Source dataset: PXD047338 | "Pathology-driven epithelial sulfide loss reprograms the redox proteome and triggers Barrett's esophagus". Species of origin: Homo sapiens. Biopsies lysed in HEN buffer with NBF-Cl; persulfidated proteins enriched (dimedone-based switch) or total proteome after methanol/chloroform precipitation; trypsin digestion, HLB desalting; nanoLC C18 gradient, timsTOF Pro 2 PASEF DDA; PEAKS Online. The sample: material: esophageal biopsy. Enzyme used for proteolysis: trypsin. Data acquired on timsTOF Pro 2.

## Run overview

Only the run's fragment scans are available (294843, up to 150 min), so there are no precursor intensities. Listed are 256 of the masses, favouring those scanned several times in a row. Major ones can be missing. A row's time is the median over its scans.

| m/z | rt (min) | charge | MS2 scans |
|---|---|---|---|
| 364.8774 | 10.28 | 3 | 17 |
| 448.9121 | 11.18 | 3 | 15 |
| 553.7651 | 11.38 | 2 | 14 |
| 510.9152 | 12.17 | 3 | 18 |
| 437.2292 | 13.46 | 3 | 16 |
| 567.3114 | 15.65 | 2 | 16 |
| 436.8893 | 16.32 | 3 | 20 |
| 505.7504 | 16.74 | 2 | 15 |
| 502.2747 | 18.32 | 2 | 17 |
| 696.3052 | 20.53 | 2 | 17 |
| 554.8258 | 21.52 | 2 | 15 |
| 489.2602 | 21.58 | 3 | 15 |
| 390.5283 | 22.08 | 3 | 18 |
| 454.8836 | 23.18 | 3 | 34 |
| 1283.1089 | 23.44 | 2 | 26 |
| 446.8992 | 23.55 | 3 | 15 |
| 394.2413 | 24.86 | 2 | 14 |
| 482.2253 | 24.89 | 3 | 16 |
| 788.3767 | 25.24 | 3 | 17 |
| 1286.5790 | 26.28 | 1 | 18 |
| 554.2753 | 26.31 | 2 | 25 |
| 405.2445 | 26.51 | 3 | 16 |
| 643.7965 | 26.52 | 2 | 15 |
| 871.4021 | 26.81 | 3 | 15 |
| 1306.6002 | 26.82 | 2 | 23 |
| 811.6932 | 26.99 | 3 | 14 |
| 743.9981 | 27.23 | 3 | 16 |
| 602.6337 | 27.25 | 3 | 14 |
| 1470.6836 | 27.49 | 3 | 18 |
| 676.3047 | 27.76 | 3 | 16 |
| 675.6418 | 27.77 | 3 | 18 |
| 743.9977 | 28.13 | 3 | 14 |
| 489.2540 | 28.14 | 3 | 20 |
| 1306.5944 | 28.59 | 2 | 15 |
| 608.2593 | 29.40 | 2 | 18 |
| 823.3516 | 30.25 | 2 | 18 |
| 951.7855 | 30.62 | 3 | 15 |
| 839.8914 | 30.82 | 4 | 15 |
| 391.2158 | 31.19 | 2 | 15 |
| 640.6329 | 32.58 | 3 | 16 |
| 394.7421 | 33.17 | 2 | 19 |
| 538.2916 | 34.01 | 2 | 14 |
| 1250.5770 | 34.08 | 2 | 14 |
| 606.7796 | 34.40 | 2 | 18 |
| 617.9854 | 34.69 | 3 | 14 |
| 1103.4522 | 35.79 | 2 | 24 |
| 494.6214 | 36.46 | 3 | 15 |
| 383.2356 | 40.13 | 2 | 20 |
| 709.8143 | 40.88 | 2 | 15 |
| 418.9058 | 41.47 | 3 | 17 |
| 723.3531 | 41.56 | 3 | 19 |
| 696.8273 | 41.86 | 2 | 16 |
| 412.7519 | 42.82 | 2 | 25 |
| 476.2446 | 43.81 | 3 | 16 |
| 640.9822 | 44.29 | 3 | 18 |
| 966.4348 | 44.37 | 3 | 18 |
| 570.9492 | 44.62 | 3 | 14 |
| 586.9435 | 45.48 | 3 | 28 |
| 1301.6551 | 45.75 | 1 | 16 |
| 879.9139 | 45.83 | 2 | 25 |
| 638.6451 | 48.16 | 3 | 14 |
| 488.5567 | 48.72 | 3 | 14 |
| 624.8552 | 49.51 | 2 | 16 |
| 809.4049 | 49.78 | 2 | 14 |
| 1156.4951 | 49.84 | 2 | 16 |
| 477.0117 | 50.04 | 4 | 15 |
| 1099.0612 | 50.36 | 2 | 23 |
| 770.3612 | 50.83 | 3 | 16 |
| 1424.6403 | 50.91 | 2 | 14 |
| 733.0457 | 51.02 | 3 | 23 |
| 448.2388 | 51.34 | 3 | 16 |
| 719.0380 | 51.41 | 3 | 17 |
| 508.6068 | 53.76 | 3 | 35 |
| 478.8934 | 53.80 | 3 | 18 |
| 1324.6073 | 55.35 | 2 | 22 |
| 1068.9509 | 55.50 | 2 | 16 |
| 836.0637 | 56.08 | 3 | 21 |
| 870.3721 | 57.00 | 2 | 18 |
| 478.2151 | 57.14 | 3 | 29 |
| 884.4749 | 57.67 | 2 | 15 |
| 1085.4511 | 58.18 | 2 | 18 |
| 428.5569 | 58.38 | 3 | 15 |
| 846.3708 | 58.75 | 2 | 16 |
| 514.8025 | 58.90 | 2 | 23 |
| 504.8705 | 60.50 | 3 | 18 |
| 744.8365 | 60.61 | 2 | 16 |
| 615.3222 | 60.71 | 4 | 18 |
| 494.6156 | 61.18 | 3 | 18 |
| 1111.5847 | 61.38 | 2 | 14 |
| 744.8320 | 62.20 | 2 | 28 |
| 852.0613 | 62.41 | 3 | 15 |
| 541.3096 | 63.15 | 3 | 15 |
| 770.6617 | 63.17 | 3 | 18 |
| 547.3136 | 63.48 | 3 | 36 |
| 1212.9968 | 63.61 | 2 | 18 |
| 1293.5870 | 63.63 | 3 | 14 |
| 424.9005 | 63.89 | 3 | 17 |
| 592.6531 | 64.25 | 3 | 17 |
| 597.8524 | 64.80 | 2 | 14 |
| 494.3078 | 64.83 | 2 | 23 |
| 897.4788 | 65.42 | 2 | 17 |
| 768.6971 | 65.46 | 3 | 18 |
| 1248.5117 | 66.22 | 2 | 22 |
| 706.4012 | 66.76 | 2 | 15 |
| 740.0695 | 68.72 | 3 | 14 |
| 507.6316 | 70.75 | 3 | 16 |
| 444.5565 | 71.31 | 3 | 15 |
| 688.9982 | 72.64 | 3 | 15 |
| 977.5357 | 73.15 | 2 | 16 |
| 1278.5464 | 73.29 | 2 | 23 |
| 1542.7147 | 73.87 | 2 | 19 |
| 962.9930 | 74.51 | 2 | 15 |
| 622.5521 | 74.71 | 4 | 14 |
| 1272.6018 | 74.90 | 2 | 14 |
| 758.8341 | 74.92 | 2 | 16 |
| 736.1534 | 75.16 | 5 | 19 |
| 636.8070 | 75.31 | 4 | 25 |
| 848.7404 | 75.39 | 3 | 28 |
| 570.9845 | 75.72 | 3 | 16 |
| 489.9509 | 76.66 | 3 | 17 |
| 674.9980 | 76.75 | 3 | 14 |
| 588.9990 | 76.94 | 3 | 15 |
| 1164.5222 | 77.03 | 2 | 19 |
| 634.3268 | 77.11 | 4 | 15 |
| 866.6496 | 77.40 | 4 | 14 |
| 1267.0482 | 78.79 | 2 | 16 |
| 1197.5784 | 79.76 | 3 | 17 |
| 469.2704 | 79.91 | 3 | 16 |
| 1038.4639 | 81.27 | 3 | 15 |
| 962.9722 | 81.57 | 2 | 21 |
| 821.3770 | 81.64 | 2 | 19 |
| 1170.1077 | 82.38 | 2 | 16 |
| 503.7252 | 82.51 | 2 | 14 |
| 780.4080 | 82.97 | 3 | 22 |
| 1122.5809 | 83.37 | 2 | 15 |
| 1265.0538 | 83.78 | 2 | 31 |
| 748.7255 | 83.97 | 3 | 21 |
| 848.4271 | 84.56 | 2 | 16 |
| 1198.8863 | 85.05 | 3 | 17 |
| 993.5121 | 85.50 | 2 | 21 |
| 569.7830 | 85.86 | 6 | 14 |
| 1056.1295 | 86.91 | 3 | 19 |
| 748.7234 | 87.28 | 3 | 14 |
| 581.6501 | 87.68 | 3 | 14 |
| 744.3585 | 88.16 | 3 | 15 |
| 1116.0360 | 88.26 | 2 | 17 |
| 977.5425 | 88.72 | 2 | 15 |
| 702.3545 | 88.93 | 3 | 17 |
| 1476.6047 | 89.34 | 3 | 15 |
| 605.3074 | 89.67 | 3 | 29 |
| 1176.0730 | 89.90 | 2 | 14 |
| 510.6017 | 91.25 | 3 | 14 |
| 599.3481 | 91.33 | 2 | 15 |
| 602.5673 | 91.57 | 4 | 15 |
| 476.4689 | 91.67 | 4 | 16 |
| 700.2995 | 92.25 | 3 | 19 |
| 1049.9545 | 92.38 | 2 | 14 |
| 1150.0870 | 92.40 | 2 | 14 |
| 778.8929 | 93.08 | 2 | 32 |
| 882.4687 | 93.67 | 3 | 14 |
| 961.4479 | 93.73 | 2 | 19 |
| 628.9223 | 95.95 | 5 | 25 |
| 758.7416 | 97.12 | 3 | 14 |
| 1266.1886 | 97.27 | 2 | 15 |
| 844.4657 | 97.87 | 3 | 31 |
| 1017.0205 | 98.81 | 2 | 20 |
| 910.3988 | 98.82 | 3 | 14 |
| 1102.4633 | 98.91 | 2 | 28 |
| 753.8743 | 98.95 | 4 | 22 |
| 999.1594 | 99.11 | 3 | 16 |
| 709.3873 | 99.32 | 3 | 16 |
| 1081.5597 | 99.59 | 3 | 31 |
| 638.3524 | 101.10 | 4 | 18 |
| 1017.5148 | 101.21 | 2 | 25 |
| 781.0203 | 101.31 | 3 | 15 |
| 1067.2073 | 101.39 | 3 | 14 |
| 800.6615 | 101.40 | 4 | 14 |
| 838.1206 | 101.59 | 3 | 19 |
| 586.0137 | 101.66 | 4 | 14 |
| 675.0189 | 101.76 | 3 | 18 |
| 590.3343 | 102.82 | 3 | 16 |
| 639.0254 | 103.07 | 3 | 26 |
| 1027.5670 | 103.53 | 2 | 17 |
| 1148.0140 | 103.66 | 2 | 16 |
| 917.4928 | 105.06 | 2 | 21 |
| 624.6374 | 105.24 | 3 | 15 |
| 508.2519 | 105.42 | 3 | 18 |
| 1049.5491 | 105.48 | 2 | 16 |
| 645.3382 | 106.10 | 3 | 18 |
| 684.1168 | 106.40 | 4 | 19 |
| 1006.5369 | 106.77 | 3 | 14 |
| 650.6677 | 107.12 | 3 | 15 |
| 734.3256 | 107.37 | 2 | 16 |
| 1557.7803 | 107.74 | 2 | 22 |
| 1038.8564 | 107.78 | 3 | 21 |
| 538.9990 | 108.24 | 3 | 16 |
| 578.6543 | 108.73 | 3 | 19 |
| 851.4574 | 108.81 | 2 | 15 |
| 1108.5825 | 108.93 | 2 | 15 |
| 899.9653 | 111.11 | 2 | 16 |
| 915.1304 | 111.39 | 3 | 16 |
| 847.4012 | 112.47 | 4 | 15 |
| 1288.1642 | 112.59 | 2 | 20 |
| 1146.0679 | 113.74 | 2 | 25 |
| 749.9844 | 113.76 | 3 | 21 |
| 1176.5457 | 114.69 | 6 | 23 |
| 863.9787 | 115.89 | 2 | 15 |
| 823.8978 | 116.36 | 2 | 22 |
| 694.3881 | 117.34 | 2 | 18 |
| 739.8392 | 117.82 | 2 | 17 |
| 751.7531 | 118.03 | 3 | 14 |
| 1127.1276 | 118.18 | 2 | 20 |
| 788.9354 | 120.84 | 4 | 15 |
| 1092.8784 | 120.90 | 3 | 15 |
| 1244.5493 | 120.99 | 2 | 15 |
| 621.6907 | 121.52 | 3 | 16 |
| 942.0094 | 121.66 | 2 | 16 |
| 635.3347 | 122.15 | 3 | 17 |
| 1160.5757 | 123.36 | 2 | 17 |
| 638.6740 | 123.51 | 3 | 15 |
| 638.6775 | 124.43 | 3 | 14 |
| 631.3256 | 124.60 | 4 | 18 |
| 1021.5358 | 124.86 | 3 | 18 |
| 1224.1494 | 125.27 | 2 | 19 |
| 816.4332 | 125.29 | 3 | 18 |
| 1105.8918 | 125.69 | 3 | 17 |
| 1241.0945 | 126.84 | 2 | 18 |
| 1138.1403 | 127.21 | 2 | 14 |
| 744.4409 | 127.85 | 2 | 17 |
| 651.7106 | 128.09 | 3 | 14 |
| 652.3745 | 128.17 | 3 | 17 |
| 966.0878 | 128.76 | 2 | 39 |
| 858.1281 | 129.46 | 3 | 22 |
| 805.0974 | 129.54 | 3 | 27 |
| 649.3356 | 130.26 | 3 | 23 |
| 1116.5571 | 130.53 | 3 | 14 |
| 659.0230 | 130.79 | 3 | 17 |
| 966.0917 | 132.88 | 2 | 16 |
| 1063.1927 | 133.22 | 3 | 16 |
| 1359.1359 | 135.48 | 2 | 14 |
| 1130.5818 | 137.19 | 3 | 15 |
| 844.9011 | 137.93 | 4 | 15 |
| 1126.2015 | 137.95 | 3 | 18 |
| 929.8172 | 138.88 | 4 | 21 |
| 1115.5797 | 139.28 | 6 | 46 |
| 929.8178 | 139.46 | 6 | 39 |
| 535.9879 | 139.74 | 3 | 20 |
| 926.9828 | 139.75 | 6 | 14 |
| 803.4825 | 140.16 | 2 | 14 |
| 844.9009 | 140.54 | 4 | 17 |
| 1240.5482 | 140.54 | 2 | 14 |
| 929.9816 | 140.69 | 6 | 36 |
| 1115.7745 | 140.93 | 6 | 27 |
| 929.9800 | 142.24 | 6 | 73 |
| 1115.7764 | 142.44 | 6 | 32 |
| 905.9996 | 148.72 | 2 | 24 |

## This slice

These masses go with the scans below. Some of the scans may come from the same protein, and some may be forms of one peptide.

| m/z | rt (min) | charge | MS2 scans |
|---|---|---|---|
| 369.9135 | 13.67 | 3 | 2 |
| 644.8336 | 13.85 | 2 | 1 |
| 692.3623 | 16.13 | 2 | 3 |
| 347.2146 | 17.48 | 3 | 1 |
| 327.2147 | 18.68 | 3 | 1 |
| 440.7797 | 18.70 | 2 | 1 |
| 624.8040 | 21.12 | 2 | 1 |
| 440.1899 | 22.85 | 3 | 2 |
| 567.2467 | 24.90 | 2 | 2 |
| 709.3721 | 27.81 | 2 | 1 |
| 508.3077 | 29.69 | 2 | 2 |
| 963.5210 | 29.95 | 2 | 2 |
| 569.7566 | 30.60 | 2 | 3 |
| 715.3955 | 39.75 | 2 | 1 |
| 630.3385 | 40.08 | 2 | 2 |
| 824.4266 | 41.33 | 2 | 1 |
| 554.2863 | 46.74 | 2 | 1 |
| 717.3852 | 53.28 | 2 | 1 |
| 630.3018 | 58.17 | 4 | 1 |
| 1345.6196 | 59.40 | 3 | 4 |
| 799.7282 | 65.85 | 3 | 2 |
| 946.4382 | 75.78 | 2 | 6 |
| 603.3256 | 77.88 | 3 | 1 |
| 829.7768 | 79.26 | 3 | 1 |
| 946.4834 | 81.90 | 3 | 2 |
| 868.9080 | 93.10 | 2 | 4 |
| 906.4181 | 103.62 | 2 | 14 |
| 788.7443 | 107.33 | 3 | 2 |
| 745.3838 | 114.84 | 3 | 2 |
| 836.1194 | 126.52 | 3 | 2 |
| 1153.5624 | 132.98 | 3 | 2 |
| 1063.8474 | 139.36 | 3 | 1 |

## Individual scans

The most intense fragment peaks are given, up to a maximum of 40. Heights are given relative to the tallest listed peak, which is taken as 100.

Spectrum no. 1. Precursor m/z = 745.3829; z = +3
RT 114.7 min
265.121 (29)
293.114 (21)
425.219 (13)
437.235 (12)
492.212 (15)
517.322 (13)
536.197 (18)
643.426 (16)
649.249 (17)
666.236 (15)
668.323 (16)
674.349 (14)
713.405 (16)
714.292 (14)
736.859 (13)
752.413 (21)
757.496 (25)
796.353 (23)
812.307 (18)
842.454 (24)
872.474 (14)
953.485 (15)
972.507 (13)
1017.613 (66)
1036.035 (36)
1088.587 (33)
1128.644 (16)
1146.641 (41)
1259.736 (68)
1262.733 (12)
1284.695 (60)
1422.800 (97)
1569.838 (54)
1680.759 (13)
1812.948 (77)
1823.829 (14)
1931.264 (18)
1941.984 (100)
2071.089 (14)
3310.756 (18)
Peaks accounted for: 757.50 y6, 1017.61 y8, 1146.64 y9, 1259.74 y10, 1422.80 y11, 1569.84 y12, 842.45 y13++, 1812.95 y14, 1941.98 y15, 1036.04 y16++, 293.11 b2, 812.31 b6, 1128.64 y9-H2O, 265.12 a2
Best candidate: YEEENFYLEPYLKEVIR - highly likely
From: Cytochrome b-c1 complex subunit 7 (UQCRB, P14927)

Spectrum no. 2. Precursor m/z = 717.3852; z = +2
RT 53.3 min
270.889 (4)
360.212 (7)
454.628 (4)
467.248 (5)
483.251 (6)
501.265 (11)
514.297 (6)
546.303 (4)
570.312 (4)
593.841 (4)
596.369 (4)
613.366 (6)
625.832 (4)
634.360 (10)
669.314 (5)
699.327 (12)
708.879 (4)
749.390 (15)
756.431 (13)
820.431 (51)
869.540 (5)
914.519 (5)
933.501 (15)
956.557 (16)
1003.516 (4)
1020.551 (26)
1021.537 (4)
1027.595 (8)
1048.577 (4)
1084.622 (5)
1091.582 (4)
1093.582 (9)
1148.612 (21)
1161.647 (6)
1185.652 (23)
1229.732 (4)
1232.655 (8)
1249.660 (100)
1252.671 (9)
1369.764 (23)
Peaks accounted for: 634.36 y5, 749.39 y6, 820.43 y7, 933.50 y8, 1020.55 y9, 1091.58 y10, 546.30 y10++, 1148.61 y11, 1249.66 y12, 501.27 b6, 756.43 y7-CH4SO, 1003.52 y9-NH3, 514.30 y10-CH4SO++, 1185.65 y12-CH4SO, 483.25 b6-H2O, 708.88 precursor-NH3++
Best candidate: AITGASLADIM[+15.9949]AKR - almost certain
From: Large ribosomal subunit protein eL24 (RPL24, P83731)

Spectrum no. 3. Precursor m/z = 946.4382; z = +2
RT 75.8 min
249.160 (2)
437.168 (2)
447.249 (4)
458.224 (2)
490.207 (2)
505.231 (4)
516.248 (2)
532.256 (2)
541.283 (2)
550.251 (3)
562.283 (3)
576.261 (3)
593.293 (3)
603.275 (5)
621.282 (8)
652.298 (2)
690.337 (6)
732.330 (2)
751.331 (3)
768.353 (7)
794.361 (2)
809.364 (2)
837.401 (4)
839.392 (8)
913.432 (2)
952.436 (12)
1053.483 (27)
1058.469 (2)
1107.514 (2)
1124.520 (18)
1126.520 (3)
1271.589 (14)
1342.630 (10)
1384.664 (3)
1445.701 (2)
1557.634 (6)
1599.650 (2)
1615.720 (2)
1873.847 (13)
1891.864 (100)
Peaks accounted for: 562.28 y6, 690.34 y7, 837.40 y8, 952.44 y9, 1053.48 y10, 1124.52 y11, 1271.59 y12, 1342.63 y13, 1615.72 y16, 550.25 b5, 621.28 b6, 768.35 b7, 839.39 b8, 603.28 b6-H2O, 249.16 a2, 593.29 a6, 1891.86 precursor, 437.17 internal YGSE
Best candidate: LYGSEAFATDFQDSAAAK - almost certain
From: Alpha-1-antichymotrypsin (SERPINA3, P01011)

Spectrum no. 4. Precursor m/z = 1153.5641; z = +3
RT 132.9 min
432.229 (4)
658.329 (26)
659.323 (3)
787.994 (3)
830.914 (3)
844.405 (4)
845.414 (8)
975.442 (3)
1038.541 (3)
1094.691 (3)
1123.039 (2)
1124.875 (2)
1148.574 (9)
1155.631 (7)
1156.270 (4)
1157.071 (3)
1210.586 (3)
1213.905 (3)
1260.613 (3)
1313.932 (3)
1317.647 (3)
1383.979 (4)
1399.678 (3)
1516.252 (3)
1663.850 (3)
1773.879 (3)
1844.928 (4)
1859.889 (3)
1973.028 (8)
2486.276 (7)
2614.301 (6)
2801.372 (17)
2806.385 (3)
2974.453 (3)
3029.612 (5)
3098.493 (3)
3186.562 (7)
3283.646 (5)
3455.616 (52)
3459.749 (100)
Peaks accounted for: 432.23 y3, 658.33 y5, 844.41 y6, 1399.68 y11, 830.91 b15++, 1773.88 b16, 1844.93 b17, 1973.03 b18, 1123.04 b21++, 2486.28 b23, 2801.37 b25, 3098.49 b28
Best candidate: LRGM[+15.9949]DLEETSVLTQALAQSGQQLEWPEAWR - highly likely
From: Thymidine phosphorylase (TYMP, P19971)

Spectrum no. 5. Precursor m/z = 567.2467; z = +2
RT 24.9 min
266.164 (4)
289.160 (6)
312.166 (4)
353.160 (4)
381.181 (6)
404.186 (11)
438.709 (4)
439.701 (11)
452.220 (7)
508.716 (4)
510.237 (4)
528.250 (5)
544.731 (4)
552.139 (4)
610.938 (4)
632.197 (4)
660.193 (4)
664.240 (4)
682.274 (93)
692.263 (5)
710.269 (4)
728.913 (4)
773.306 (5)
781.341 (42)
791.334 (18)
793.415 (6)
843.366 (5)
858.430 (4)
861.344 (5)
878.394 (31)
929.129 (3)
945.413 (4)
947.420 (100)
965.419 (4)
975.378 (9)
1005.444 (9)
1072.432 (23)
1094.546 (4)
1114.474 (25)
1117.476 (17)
Peaks accounted for: 289.16 y3, 404.19 y4, 682.27 y6, 781.34 y7, 878.39 y8, 439.70 y8++, 947.42 y9
Best candidate: GES[-18.0106]PVDYDGGR - more likely than not; alternatively GE[-18.0106]SPVDYDGGR - less likely
From: Protein disulfide-isomerase A6 (PDIA6, Q15084)

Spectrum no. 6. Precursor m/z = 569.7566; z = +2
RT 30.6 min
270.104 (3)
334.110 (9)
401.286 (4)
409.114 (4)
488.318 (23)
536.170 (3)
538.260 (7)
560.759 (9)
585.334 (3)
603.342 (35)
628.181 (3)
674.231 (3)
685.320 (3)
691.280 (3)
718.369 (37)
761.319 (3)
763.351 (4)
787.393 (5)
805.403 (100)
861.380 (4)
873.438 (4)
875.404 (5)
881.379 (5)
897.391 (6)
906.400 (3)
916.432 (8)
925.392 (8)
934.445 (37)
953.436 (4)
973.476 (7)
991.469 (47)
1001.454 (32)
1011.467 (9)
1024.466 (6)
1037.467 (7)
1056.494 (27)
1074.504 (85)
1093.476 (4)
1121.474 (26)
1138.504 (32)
Peaks accounted for: 401.29 y3, 488.32 y4, 603.34 y5, 718.37 y6, 805.40 y7, 934.45 y8, 991.47 y9, 334.11 b3, 536.17 b5, 585.33 y5-H2O, 787.39 y7-H2O, 916.43 y8-H2O, 1138.50 precursor
Best candidate: M[+15.9949]GESDDSILR - almost certain
From: Small ribosomal subunit protein eS21 (RPS21, P63220)

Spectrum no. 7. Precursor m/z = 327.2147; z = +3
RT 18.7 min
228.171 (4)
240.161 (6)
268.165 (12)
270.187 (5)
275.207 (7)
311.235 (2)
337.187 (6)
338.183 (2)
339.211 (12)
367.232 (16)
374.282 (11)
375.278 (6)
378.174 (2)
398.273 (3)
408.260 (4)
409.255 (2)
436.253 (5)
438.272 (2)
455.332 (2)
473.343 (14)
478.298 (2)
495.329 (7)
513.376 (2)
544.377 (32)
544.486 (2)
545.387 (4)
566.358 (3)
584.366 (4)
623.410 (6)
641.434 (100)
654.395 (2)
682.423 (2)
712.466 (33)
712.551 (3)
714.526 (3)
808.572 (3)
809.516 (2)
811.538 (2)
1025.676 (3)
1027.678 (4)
Peaks accounted for: 275.21 y2, 374.28 y3, 473.34 y4, 544.38 y5, 641.43 y6, 712.47 y7, 809.52 y8, 268.17 b3, 436.25 b5, 455.33 y4-H2O, 408.26 b9-H2O++, 228.17 internal VK, 337.19 internal APAP, 367.23 internal PAVV, 398.27 internal AVVK, 495.33 internal PAVVK
Best candidate: VAPAPAVVKK - almost certain
From: Large ribosomal subunit protein eL8 (RPL7A, P62424)

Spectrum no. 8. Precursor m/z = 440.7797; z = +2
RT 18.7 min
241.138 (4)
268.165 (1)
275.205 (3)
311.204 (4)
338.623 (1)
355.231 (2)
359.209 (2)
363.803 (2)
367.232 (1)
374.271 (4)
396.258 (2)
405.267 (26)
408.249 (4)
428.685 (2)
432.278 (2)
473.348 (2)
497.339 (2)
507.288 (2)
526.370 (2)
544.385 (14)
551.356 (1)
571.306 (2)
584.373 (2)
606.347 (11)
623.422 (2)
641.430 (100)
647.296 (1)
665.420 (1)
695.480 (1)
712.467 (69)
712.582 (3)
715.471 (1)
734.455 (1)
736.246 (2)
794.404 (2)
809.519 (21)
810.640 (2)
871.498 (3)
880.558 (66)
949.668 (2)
Against scan 7, this peptide measures about 99.08 Da lighter. Shared peaks include scan 7's y2, y4, y5, y6, y7 and y8.
Peaks accounted for: 275.21 y2, 374.27 y3, 473.35 y4, 544.39 y5, 641.43 y6, 712.47 y7, 809.52 y8, 405.27 y8++, 507.29 b6, 606.35 b7, 734.46 b8, 359.21 b8-NH3++, 432.28 precursor-NH3++, 880.56 precursor, 268.17 internal PAV, 367.23 internal PAVV
Best candidate: APAPAVVKK - almost certain
From: Large ribosomal subunit protein eL8 (RPL7A, P62424)

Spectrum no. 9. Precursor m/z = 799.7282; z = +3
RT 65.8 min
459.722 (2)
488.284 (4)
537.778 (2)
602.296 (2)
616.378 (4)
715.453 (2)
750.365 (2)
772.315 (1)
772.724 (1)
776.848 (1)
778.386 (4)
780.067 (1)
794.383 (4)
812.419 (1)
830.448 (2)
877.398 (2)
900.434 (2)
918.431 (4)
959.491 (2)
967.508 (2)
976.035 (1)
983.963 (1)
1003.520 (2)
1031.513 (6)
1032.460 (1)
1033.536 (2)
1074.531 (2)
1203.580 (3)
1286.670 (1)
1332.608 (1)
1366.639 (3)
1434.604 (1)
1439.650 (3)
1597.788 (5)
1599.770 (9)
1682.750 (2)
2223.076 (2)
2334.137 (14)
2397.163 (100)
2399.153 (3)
Peaks accounted for: 488.28 y4, 616.38 y5, 715.45 y6, 1074.53 y9, 537.78 y9++, 1203.58 y10, 602.30 y10++, 1366.64 y11, 983.96 y16++, 918.43 b8, 459.72 b8++, 1031.51 b9, 1682.75 b14, 2223.08 b19, 900.43 b8-H2O, 1003.52 a9, 2397.16 precursor
Best candidate: LGLM[+15.9949]RDDTIYEDEDVKEAIR - highly likely
From: Cytochrome b-c1 complex subunit 7 (UQCRB, P14927)

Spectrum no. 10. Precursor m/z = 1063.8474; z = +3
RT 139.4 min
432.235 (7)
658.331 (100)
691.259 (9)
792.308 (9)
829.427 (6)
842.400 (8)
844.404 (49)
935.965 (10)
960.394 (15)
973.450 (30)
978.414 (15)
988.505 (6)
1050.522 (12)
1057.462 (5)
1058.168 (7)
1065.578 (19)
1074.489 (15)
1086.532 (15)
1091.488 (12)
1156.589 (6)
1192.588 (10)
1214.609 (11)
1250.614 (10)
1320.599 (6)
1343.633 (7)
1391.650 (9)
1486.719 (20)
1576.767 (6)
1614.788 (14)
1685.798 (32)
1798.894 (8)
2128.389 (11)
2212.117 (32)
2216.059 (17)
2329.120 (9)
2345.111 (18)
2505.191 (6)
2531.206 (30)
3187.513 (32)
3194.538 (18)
Against scan 4, the neutral mass is about 269.15 Da lighter. The peaks in common include that scan's y3, y5 and y6.
Peaks accounted for: 432.24 y3, 658.33 y5, 844.40 y6, 973.45 y7, 1086.53 y8, 1214.61 y9, 1486.72 y12, 1614.79 y13, 1685.80 y14, 1798.89 y15, 2212.12 y19, 691.26 b6, 792.31 b7, 978.41 b9, 1091.49 b10, 1320.60 b12, 1391.65 b13, 960.39 b9-H2O, 2329.12 b22-NH3, 1058.17 precursor-NH3+++
Best candidate: GM[+15.9949]DLEETSVLTQALAQSGQQLEWPEAWR - almost certain
From: Thymidine phosphorylase (TYMP, P19971)

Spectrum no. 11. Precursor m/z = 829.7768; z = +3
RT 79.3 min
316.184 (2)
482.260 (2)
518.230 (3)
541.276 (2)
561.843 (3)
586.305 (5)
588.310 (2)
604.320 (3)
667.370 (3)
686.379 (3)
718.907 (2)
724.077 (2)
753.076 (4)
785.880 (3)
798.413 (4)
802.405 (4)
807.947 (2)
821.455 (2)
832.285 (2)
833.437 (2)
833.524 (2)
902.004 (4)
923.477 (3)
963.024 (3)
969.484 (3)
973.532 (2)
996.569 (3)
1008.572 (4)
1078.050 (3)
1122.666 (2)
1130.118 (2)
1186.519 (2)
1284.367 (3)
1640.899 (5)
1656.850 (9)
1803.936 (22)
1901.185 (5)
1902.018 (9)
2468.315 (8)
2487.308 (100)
Peaks accounted for: 1122.67 y10, 561.84 y10++, 833.44 y15++, 1902.02 y17, 753.08 y20+++, 586.31 b5, 923.48 b8, 667.37 b6-H2O, 316.18 a3, 2487.31 precursor
Best candidate: ETIELVHTEPTDVAQLPSRVPR - about even
From: Twinfilin-2 (TWF2, Q6IBS0), if the peptide is right

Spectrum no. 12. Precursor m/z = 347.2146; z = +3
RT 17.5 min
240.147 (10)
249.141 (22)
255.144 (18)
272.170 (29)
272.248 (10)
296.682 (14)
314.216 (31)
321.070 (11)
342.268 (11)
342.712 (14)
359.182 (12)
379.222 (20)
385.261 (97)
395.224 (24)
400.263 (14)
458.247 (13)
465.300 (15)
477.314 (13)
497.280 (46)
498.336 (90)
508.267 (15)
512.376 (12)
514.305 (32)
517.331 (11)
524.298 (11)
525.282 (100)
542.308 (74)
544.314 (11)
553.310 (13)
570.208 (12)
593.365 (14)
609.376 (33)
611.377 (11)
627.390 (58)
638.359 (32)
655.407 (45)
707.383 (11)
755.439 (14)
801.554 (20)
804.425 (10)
Peaks accounted for: 272.17 y2, 385.26 y3, 498.34 y4, 627.39 y5, 755.44 y7, 542.31 b5, 255.14 y2-NH3, 609.38 y5-H2O, 524.30 b5-H2O, 525.28 b5-NH3, 638.36 b6-NH3
Best candidate: KRGAEILPR - almost certain
From: Unconventional myosin-VI (MYO6, Q9UM54)

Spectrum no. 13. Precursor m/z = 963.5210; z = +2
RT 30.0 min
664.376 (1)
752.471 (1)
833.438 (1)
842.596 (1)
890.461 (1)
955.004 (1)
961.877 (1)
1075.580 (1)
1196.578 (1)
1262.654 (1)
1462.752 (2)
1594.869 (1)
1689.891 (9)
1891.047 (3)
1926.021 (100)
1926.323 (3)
Peaks accounted for: 1262.65 y11, 1689.89 y15, 664.38 b6, 890.46 b16++, 955.00 precursor-NH3++, 1926.02 precursor
Best candidate: HVVQSISTQQEKETIAK - highly likely
From: ATP synthase peripheral stalk subunit b, mitochondrial (ATP5PB, P24539)

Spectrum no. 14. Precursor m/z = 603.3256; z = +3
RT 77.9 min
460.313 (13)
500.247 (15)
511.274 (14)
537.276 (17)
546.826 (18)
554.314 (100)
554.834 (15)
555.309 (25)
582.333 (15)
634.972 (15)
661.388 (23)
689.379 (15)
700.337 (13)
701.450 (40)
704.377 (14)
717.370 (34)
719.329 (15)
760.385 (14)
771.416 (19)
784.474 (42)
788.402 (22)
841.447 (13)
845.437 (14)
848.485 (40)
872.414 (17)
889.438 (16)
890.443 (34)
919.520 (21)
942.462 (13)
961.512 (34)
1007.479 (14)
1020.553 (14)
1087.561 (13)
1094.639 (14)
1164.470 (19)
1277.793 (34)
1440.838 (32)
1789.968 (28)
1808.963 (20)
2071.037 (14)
Peaks accounted for: 460.31 y4, 701.45 y6, 848.49 y7, 919.52 y8, 1020.55 y9, 554.31 b5, 717.37 b6, 788.40 b7, 889.44 b8, 537.28 b5-NH3, 700.34 b6-NH3, 872.41 b8-NH3, 942.46 b9-H2O
Best candidate: QARPTYATAM[+15.9949]LQSLLK - highly likely
From: Unconventional myosin-VI (MYO6, Q9UM54)

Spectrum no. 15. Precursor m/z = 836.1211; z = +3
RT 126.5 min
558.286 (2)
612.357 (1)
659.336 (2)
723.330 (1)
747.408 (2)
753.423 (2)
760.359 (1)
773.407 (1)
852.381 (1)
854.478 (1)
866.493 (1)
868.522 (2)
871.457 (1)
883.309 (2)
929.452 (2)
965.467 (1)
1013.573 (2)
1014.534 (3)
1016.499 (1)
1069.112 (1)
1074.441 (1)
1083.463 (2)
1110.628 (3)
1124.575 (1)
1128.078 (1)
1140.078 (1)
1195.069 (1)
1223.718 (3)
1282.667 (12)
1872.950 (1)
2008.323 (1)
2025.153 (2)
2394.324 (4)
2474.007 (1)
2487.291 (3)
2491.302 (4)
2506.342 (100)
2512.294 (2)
Peaks accounted for: 558.29 y5, 659.34 y6, 1282.67 y13, 753.42 b7, 866.49 b8, 1013.57 b9, 1110.63 b10, 1223.72 b11, 612.36 b11++
Best candidate: ERPISLGIFPLPAGDGLLTPDAQK as its M+1 isotope - highly likely
From: C-Jun-amino-terminal kinase-interacting protein 4 (SPAG9, O60271)

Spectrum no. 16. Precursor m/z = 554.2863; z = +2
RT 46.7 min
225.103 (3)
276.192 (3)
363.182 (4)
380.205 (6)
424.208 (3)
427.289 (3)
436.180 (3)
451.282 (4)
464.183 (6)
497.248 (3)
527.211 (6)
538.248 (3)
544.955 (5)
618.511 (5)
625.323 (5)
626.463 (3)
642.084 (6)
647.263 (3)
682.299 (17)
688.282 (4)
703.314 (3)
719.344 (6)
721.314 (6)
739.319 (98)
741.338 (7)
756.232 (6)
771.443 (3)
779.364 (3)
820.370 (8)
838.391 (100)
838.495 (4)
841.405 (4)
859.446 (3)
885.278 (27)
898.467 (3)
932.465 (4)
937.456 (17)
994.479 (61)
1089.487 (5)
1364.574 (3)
Peaks accounted for: 538.25 y4, 682.30 y6, 739.32 y7, 838.39 y8, 937.46 y9, 994.48 y10, 721.31 y7-H2O
Best candidate: IGVVGGSDFEK - almost certain
From: Phosphomannomutase 2 (PMM2, O15305)

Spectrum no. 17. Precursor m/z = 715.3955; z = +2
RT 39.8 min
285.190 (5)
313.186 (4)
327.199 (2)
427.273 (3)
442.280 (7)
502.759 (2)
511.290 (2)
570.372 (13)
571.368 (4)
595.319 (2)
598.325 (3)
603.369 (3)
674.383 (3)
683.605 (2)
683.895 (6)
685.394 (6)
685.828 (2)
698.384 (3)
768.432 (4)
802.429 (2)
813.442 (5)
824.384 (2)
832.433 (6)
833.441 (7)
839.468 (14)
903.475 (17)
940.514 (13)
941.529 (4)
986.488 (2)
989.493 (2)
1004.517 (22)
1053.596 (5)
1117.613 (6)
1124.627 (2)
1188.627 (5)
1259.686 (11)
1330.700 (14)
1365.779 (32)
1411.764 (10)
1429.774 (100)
Peaks accounted for: 442.28 y4, 570.37 y5, 685.39 y6, 832.43 y7, 903.48 y8, 1004.52 y9, 502.76 y9++, 1117.61 y10, 1188.63 y11, 1259.69 y12, 1330.70 y13, 313.19 b4, 768.43 y7-CH4SO, 839.47 y8-CH4SO, 940.51 y9-CH4SO, 1053.60 y10-CH4SO, 285.19 a4, 1429.77 precursor
Best candidate: VAAALTAM[+15.9949]DKPLGR - almost certain
From: Thymidine phosphorylase (TYMP, P19971)

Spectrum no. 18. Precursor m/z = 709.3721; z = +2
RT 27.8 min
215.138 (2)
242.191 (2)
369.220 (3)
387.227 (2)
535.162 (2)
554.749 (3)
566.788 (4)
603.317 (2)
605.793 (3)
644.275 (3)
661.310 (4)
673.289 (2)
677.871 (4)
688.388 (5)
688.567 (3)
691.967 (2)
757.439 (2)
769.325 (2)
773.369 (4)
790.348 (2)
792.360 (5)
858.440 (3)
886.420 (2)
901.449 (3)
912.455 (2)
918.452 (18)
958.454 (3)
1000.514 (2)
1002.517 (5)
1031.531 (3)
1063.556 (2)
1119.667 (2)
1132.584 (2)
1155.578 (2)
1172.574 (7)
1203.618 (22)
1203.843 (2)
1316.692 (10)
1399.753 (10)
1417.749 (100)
Peaks accounted for: 661.31 y6, 790.35 y7, 918.45 y8, 1031.53 y9, 1132.58 y10, 566.79 y10++, 1203.62 y11, 1316.69 y12, 215.14 b2, 387.23 b4, 757.44 b7, 1000.51 b9, 1172.57 b11, 644.28 y6-NH3, 369.22 b4-H2O, 1417.75 precursor
Best candidate: TLATIKEQN[+0.9840]GDVK - highly likely
From: 26S proteasome non-ATPase regulatory subunit 12 (PSMD12, O00232)

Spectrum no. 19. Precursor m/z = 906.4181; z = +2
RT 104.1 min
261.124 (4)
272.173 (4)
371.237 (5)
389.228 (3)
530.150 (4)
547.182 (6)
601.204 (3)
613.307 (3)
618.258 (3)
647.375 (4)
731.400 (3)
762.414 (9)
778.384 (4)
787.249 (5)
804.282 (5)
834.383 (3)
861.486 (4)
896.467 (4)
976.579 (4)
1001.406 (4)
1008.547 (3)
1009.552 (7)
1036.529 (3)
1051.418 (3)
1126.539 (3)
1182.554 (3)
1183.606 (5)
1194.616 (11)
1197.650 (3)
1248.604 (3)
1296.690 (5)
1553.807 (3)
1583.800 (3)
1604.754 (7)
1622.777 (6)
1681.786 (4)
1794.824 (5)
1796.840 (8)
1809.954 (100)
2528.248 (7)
Peaks accounted for: 272.17 y2, 371.24 y3, 762.41 y6, 861.49 y7, 1008.55 y8, 1194.62 y10, 1622.78 y14, 547.18 b4, 804.28 b7, 1604.75 y14-H2O, 530.15 b4-NH3, 787.25 b7-NH3
Best candidate: [+42.0106]-M[+15.9949]QNDAGEFVDLYVPR - almost certain
From: Small ribosomal subunit protein eS21 (RPS21, P63220)

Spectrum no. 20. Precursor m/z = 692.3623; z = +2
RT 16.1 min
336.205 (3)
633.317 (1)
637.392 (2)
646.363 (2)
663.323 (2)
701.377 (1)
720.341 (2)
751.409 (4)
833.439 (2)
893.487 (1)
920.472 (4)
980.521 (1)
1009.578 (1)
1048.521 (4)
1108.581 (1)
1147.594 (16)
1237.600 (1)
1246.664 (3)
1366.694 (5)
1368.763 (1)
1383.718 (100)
Peaks accounted for: 633.32 y5, 720.34 y6, 833.44 y7, 920.47 y8, 1048.52 y9, 1147.59 y10, 1246.66 y11, 336.21 b3, 751.41 b7, 980.52 b9, 1108.58 b10, 1237.60 b11, 646.36 b6-H2O, 1383.72 precursor
Best candidate: HVVQSISTQQEK - almost certain
From: ATP synthase peripheral stalk subunit b, mitochondrial (ATP5PB, P24539)

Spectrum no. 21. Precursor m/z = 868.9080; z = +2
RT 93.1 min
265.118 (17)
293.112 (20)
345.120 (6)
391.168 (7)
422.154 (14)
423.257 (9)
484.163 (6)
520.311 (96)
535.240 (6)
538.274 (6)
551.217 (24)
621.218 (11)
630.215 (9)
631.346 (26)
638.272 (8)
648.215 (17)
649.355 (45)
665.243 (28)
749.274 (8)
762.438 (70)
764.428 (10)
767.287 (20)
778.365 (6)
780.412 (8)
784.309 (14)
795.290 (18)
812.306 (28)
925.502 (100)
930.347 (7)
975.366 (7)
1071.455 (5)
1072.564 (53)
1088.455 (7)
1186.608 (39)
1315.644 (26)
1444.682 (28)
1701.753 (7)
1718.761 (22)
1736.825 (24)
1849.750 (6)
Compared with scan 1, this peptide measures about 497.33 Da lighter. Shared peaks include that scan's b2 and b6. Shifted by that mass: that scan's y14 to 1315.64 (y10 here), y15 to 1444.68 (y11 here).
Peaks accounted for: 423.26 y3, 520.31 y4, 649.36 y5, 762.44 y6, 925.50 y7, 1072.56 y8, 1186.61 y9, 1315.64 y10, 1444.68 y11, 293.11 b2, 422.15 b3, 665.24 b5, 812.31 b6, 975.37 b7, 1088.46 b8, 631.35 y5-H2O, 778.37 y12-H2O++, 648.22 b5-NH3, 795.29 b6-NH3, 265.12 a2, 784.31 a6
Best candidate: YEEENFYLEPYLK - almost certain
From: Cytochrome b-c1 complex subunit 7 (UQCRB, P14927)

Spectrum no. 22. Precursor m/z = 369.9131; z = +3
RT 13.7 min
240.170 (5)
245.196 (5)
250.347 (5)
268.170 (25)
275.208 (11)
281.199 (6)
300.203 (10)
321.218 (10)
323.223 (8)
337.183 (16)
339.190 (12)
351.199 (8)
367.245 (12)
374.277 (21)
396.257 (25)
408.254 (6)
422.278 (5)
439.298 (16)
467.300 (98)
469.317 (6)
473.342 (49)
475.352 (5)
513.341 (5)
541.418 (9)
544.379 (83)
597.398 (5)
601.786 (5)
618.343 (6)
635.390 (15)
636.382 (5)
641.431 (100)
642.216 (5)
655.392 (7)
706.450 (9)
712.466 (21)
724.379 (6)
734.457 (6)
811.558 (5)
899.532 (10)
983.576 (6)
Compared with scan 7, this peptide measures about 128.10 Da heavier. Shared peaks include that scan's y2, y3, y4, y5, y6 and y7. Shifted by that mass: that scan's b3 to 396.26 (b4 here).
Peaks accounted for: 275.21 y2, 374.28 y3, 473.34 y4, 544.38 y5, 641.43 y6, 321.22 y6++, 712.47 y7, 396.26 b4, 467.30 b5, 635.39 b7, 734.46 b8, 281.20 b3-H2O, 408.25 b9-H2O++, 439.30 a5, 337.18 internal APAP
Best candidate: KVAPAPAVVKK - almost certain
From: Large ribosomal subunit protein eL8 (RPL7A, P62424)

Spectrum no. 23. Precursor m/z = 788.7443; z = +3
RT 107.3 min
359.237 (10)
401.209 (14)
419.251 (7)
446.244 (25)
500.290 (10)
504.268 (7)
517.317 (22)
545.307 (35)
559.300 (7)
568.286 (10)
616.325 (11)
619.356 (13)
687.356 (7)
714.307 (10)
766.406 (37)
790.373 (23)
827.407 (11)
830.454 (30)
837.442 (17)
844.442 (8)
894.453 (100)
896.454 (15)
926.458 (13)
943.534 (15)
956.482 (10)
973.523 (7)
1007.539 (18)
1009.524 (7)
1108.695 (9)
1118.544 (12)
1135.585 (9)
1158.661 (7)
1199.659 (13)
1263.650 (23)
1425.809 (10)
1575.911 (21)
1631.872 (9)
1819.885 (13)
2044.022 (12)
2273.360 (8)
Peaks accounted for: 359.24 y3, 619.36 y5, 766.41 y6, 837.44 y7, 894.45 y8, 1007.54 y9, 504.27 y9++, 1135.59 y10, 1263.65 y12, 1819.89 y18, 446.24 b5, 545.31 b6, 973.52 b11, 830.45 y8-CH4SO, 943.53 y9-CH4SO, 1199.66 y12-CH4SO, 2044.02 y21-NH3, 956.48 b11-NH3
Best candidate: GFVAAVVNGSAQGAQIGAM[+15.9949]LM[+15.9949]AIR - highly likely
From: Thymidine phosphorylase (TYMP, P19971)

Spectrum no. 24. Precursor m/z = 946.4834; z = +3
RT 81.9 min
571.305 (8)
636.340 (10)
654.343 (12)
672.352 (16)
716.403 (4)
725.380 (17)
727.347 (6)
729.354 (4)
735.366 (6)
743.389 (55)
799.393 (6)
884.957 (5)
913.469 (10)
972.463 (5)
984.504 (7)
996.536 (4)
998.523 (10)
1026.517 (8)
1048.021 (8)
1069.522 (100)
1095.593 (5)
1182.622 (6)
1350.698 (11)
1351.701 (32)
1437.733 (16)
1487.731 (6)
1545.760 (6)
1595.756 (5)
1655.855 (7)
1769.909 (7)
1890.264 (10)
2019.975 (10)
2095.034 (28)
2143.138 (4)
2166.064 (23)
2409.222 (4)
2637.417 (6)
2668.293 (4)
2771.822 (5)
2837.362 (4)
Peaks accounted for: 972.46 y9, 1069.52 y10, 1182.62 y11, 1350.70 y13, 1437.73 y14, 1048.02 y21++, 2166.06 y22, 672.35 b7, 743.39 b8, 996.54 b11, 1095.59 b12, 1487.73 b16, 1655.86 b18, 2095.03 b22, 654.34 b7-H2O, 725.38 b8-H2O, 571.31 internal PTSTIA
Best candidate: TAPTSTIAPGVVM[+15.9949]ASSPALPTQPAEEAAR - highly likely
From: Cyclic AMP-responsive element-binding protein 1 (CREB1, P16220)

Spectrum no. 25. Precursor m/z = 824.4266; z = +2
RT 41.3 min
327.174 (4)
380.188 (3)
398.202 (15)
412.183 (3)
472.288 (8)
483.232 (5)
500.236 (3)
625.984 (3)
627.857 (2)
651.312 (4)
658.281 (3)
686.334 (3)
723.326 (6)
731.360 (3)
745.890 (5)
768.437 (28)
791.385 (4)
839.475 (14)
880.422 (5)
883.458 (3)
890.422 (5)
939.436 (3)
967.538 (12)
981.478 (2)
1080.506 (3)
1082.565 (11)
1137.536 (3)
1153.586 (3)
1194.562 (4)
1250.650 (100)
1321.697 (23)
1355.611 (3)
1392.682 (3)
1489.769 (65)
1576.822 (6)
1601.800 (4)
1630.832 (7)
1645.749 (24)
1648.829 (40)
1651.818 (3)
Peaks accounted for: 472.29 y4, 768.44 y7, 839.48 y8, 967.54 y10, 1082.57 y11, 1153.59 y12, 1250.65 y13, 1321.70 y14, 1489.77 y16, 1576.82 y17, 398.20 b5, 880.42 b11, 380.19 b5-H2O, 412.18 internal PADGA
Best candidate: ASPAAPADGAAPAQPSIR - almost certain
From: Calmodulin-regulated spectrin-associated protein 3 (CAMSAP3, Q9P1Y5)

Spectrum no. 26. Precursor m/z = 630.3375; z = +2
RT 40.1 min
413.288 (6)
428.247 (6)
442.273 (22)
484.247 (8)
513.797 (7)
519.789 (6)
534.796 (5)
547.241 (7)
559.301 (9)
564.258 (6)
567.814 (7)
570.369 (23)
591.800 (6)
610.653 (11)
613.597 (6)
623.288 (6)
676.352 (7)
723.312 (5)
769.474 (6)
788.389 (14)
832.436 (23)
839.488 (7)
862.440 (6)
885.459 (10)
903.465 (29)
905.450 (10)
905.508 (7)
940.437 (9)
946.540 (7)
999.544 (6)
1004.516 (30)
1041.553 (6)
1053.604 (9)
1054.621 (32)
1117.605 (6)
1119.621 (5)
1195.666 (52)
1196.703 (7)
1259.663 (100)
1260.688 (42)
Relative to scan 17, this peptide measures about 170.12 Da lighter. The peaks in common include that scan's y4, y5, y7, y8, y9 and y10.
Peaks accounted for: 442.27 y4, 570.37 y5, 832.44 y7, 903.47 y8, 1004.52 y9, 1117.61 y10, 559.30 y10++, 428.25 b5, 885.46 y8-H2O, 1053.60 y10-CH4SO, 1259.66 precursor
Best candidate: AALTAM[+15.9949]DKPLGR - almost certain
From: Thymidine phosphorylase (TYMP, P19971)

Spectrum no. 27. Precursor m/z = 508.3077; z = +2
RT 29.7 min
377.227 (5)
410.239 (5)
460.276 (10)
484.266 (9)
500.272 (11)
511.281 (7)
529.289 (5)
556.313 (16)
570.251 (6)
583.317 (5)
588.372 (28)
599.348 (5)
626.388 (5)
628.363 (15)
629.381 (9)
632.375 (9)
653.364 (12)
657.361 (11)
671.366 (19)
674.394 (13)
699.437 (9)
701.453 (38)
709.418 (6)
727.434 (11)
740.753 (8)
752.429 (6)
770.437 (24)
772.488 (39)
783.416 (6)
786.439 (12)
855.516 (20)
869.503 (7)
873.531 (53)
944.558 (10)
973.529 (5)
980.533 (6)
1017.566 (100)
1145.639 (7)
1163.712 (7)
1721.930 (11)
Peaks accounted for: 460.28 y4, 588.37 y5, 701.45 y6, 772.49 y7, 873.53 y8, 944.56 y9, 671.37 b7, 770.44 b8, 869.50 b9, 855.52 y8-H2O, 410.24 b5-H2O, 653.36 b7-H2O, 752.43 b8-H2O
Best candidate: AATALKDVVK - almost certain
From: Protein disulfide-isomerase A6 (PDIA6, Q15084)

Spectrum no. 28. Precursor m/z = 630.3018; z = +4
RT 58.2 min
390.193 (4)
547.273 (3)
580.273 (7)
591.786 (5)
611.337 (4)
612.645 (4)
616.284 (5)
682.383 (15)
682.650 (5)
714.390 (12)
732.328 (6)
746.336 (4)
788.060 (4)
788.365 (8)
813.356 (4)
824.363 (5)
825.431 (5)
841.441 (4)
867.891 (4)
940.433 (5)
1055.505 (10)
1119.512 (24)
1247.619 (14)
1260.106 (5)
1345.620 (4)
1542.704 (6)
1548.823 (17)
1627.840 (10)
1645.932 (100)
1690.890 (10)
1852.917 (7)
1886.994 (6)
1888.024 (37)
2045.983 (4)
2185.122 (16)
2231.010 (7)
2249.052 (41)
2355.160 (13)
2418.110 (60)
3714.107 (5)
Peaks accounted for: 1119.51 y9, 1247.62 y10, 746.34 y12++, 867.89 y14++, 2249.05 y18, 714.39 y6-CH4SO, 1345.62 y11-NH3, 1542.70 y13-CH4SO, 940.43 y15-H2O++, 2231.01 y18-H2O
Best candidate: VGLGFFYKDEDKPEDEM[+15.9949]AQKR - highly likely
From: Calmodulin-regulated spectrin-associated protein 3 (CAMSAP3, Q9P1Y5)

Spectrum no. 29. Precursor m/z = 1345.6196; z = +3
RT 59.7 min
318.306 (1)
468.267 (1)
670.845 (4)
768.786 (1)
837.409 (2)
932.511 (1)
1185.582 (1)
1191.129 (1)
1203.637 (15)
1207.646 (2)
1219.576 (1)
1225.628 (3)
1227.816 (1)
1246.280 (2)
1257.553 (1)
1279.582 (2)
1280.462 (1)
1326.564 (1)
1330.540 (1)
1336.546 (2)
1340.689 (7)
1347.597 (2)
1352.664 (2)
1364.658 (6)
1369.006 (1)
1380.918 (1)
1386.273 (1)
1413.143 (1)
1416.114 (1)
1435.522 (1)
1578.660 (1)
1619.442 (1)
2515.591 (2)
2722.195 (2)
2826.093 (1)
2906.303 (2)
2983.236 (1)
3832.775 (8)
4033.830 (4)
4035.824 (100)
Peaks accounted for: 1340.69 y11, 670.85 y11++, 1347.60 b26++
Best candidate: MELEDGVVYQEEPGGSGAVMSERVSGLAGSIYREFER as its M+1 isotope - about even; alternatively MELEDGVVYQ[+0.9840]EEPGGSGAVMSERVSGLAGSIYREFER - less likely
From: C-Jun-amino-terminal kinase-interacting protein 4 (SPAG9, O60271), if the peptide is right

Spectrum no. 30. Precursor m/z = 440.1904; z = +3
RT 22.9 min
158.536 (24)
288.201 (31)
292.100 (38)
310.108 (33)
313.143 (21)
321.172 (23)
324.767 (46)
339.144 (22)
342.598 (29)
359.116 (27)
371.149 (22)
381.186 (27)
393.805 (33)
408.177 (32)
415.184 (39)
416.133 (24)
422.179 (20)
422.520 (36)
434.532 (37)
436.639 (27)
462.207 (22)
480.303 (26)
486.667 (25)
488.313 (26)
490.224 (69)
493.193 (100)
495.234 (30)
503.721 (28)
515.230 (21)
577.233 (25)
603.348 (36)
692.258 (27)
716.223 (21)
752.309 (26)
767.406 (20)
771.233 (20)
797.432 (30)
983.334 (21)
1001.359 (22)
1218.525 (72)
Relative to scan 6, the neutral mass is about 180.05 Da heavier. The peaks in common include that scan's y4 and y5. Moved by the same mass: scan 6's b5 to 716.22 (b6 here).
Peaks accounted for: 288.20 y2, 488.31 y4, 603.35 y5, 415.18 y7++, 339.14 y9+++, 577.23 b5, 716.22 b6, 416.13 b7++
Best candidate: RM[+15.9949]GESDDSILR with an aluminium ion in place of three protons (+23.958 Da) (unlocalised) - highly likely
From: Small ribosomal subunit protein eS21 (RPS21, P63220)

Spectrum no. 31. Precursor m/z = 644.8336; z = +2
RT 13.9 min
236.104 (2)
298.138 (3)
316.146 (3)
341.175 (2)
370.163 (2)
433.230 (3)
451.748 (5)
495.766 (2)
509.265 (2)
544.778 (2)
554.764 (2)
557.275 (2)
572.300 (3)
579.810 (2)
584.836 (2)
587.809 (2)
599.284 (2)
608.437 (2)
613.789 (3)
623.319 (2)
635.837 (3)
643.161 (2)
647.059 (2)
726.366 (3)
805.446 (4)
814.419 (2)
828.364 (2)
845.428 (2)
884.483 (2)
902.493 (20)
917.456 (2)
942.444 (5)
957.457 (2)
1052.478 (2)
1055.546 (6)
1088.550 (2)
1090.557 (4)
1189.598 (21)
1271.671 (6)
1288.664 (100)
Peaks accounted for: 805.45 y7, 902.49 y8, 451.75 y8++, 1088.55 y10, 544.78 y10++, 1189.60 y11, 316.15 b3, 726.37 b7, 942.44 b9, 1055.55 b10, 884.48 y8-H2O, 298.14 b3-H2O, 635.84 precursor-H2O++, 1288.66 precursor
Best candidate: VTDAPNKSEISK - almost certain
From: C-Jun-amino-terminal kinase-interacting protein 4 (SPAG9, O60271)

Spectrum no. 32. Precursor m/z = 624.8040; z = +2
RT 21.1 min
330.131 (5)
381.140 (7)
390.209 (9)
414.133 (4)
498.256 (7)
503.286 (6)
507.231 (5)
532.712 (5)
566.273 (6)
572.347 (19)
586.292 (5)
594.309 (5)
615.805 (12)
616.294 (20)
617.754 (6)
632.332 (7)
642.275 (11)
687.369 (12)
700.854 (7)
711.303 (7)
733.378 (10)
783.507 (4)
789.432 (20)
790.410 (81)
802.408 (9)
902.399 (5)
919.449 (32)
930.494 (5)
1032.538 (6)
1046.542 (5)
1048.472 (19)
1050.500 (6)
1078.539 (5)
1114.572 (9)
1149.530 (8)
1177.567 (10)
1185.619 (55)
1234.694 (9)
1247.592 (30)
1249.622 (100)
Peaks accounted for: 390.21 y3, 503.29 y4, 632.33 y5, 733.38 y6, 790.41 y7, 919.45 y8, 1048.47 y9, 1149.53 y10, 902.40 y8-NH3, 566.27 y10-H2O++, 615.81 precursor-H2O++, 616.29 precursor-NH3++
Best candidate: VTEEGTELSQR - almost certain
From: A-kinase anchor protein 9 (AKAP9, Q99996)

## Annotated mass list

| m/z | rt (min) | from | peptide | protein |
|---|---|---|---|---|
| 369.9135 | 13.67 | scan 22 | KVAPAPAVVKK | RPL7A |
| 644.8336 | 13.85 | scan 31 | VTDAPNKSEISK | SPAG9 |
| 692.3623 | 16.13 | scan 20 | HVVQSISTQQEK | ATP5PB |
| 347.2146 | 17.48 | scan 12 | KRGAEILPR | MYO6 |
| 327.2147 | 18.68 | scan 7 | VAPAPAVVKK | RPL7A |
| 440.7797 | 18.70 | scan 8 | APAPAVVKK | RPL7A |
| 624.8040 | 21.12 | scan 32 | VTEEGTELSQR | AKAP9 |
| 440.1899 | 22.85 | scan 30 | RM[+15.9949]GESDDSILR plus an aluminium ion in place of three protons (+23.958 Da), site not determined | RPS21 |
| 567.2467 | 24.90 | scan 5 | GES[-18.0106]PVDYDGGR (site uncertain) | PDIA6 |
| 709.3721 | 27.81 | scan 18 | TLATIKEQN[+0.9840]GDVK | PSMD12 |
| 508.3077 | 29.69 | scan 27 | AATALKDVVK | PDIA6 |
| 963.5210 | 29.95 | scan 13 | HVVQSISTQQEKETIAK | ATP5PB |
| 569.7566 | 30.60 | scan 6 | M[+15.9949]GESDDSILR | RPS21 |
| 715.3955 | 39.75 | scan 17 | VAAALTAM[+15.9949]DKPLGR | TYMP |
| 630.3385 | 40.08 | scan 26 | AALTAM[+15.9949]DKPLGR | TYMP |
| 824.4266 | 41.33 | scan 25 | ASPAAPADGAAPAQPSIR | CAMSAP3 |
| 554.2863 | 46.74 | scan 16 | IGVVGGSDFEK | PMM2 |
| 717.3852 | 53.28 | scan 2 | AITGASLADIM[+15.9949]AKR | RPL24 |
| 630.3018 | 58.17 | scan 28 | VGLGFFYKDEDKPEDEM[+15.9949]AQKR | CAMSAP3 |
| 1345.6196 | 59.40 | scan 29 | MELEDGVVYQEEPGGSGAVMSERVSGLAGSIYREFER as its M+1 isotope (only a guess) | SPAG9, if the peptide is right |
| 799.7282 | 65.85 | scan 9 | LGLM[+15.9949]RDDTIYEDEDVKEAIR | UQCRB |
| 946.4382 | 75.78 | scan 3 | LYGSEAFATDFQDSAAAK | SERPINA3 |
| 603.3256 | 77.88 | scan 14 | QARPTYATAM[+15.9949]LQSLLK | MYO6 |
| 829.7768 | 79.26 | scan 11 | ETIELVHTEPTDVAQLPSRVPR (uncertain) | TWF2, if the peptide is right |
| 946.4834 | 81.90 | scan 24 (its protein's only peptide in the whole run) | TAPTSTIAPGVVM[+15.9949]ASSPALPTQPAEEAAR | CREB1 (rests on one peptide) |
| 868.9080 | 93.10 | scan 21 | YEEENFYLEPYLK | UQCRB |
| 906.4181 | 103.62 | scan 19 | [+42.0106]-M[+15.9949]QNDAGEFVDLYVPR | RPS21 |
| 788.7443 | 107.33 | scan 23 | GFVAAVVNGSAQGAQIGAM[+15.9949]LM[+15.9949]AIR | TYMP |
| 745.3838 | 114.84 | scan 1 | YEEENFYLEPYLKEVIR | UQCRB |
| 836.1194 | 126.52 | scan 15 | ERPISLGIFPLPAGDGLLTPDAQK as its M+1 isotope | SPAG9 |
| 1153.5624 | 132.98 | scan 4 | LRGM[+15.9949]DLEETSVLTQALAQSGQQLEWPEAWR | TYMP |
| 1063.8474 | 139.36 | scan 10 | GM[+15.9949]DLEETSVLTQALAQSGQQLEWPEAWR | TYMP |

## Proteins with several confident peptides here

- Scans 1, 9 and 21: 3 peptides of Cytochrome b-c1 complex subunit 7 (UQCRB, P14927). These scans cover residues 30-49 and 84-100 of its 111 residues.
- Scans 4, 10, 17, 23 and 26: 5 peptides of Thymidine phosphorylase (TYMP, P19971). These scans cover residues 56-109 and 266-279 of its 482 residues.
- Scans 5 and 27: 2 peptides of Protein disulfide-isomerase A6 (PDIA6, Q15084). These scans cover residues 68-77 and 246-256 of its 440 residues.
- Scans 6, 19 and 30: 3 peptides of Small ribosomal subunit protein eS21 (RPS21, P63220). These scans cover residues 1-15 and 61-71 of its 83 residues.
- Scans 7, 8 and 22: 3 peptides of Large ribosomal subunit protein eL8 (RPL7A, P62424). These scans cover residues 11-21 of its 266 residues.
- Scans 12 and 14: 2 peptides of Unconventional myosin-VI (MYO6, Q9UM54). These scans cover residues 1248-1256 and 1279-1294 of its 1294 residues.
- Scans 13 and 20: 2 peptides of ATP synthase peripheral stalk subunit b, mitochondrial (ATP5PB, P24539). These scans cover residues 222-238 of its 256 residues.
- Scans 15 and 31: 2 peptides of C-Jun-amino-terminal kinase-interacting protein 4 (SPAG9, O60271). These scans cover residues 199-222 and 304-315 of its 1321 residues. Scan 29 may belong here too.
- Scans 25 and 28: 2 peptides of Calmodulin-regulated spectrin-associated protein 3 (CAMSAP3, Q9P1Y5). These scans cover residues 192-209 and 883-903 of its 1249 residues.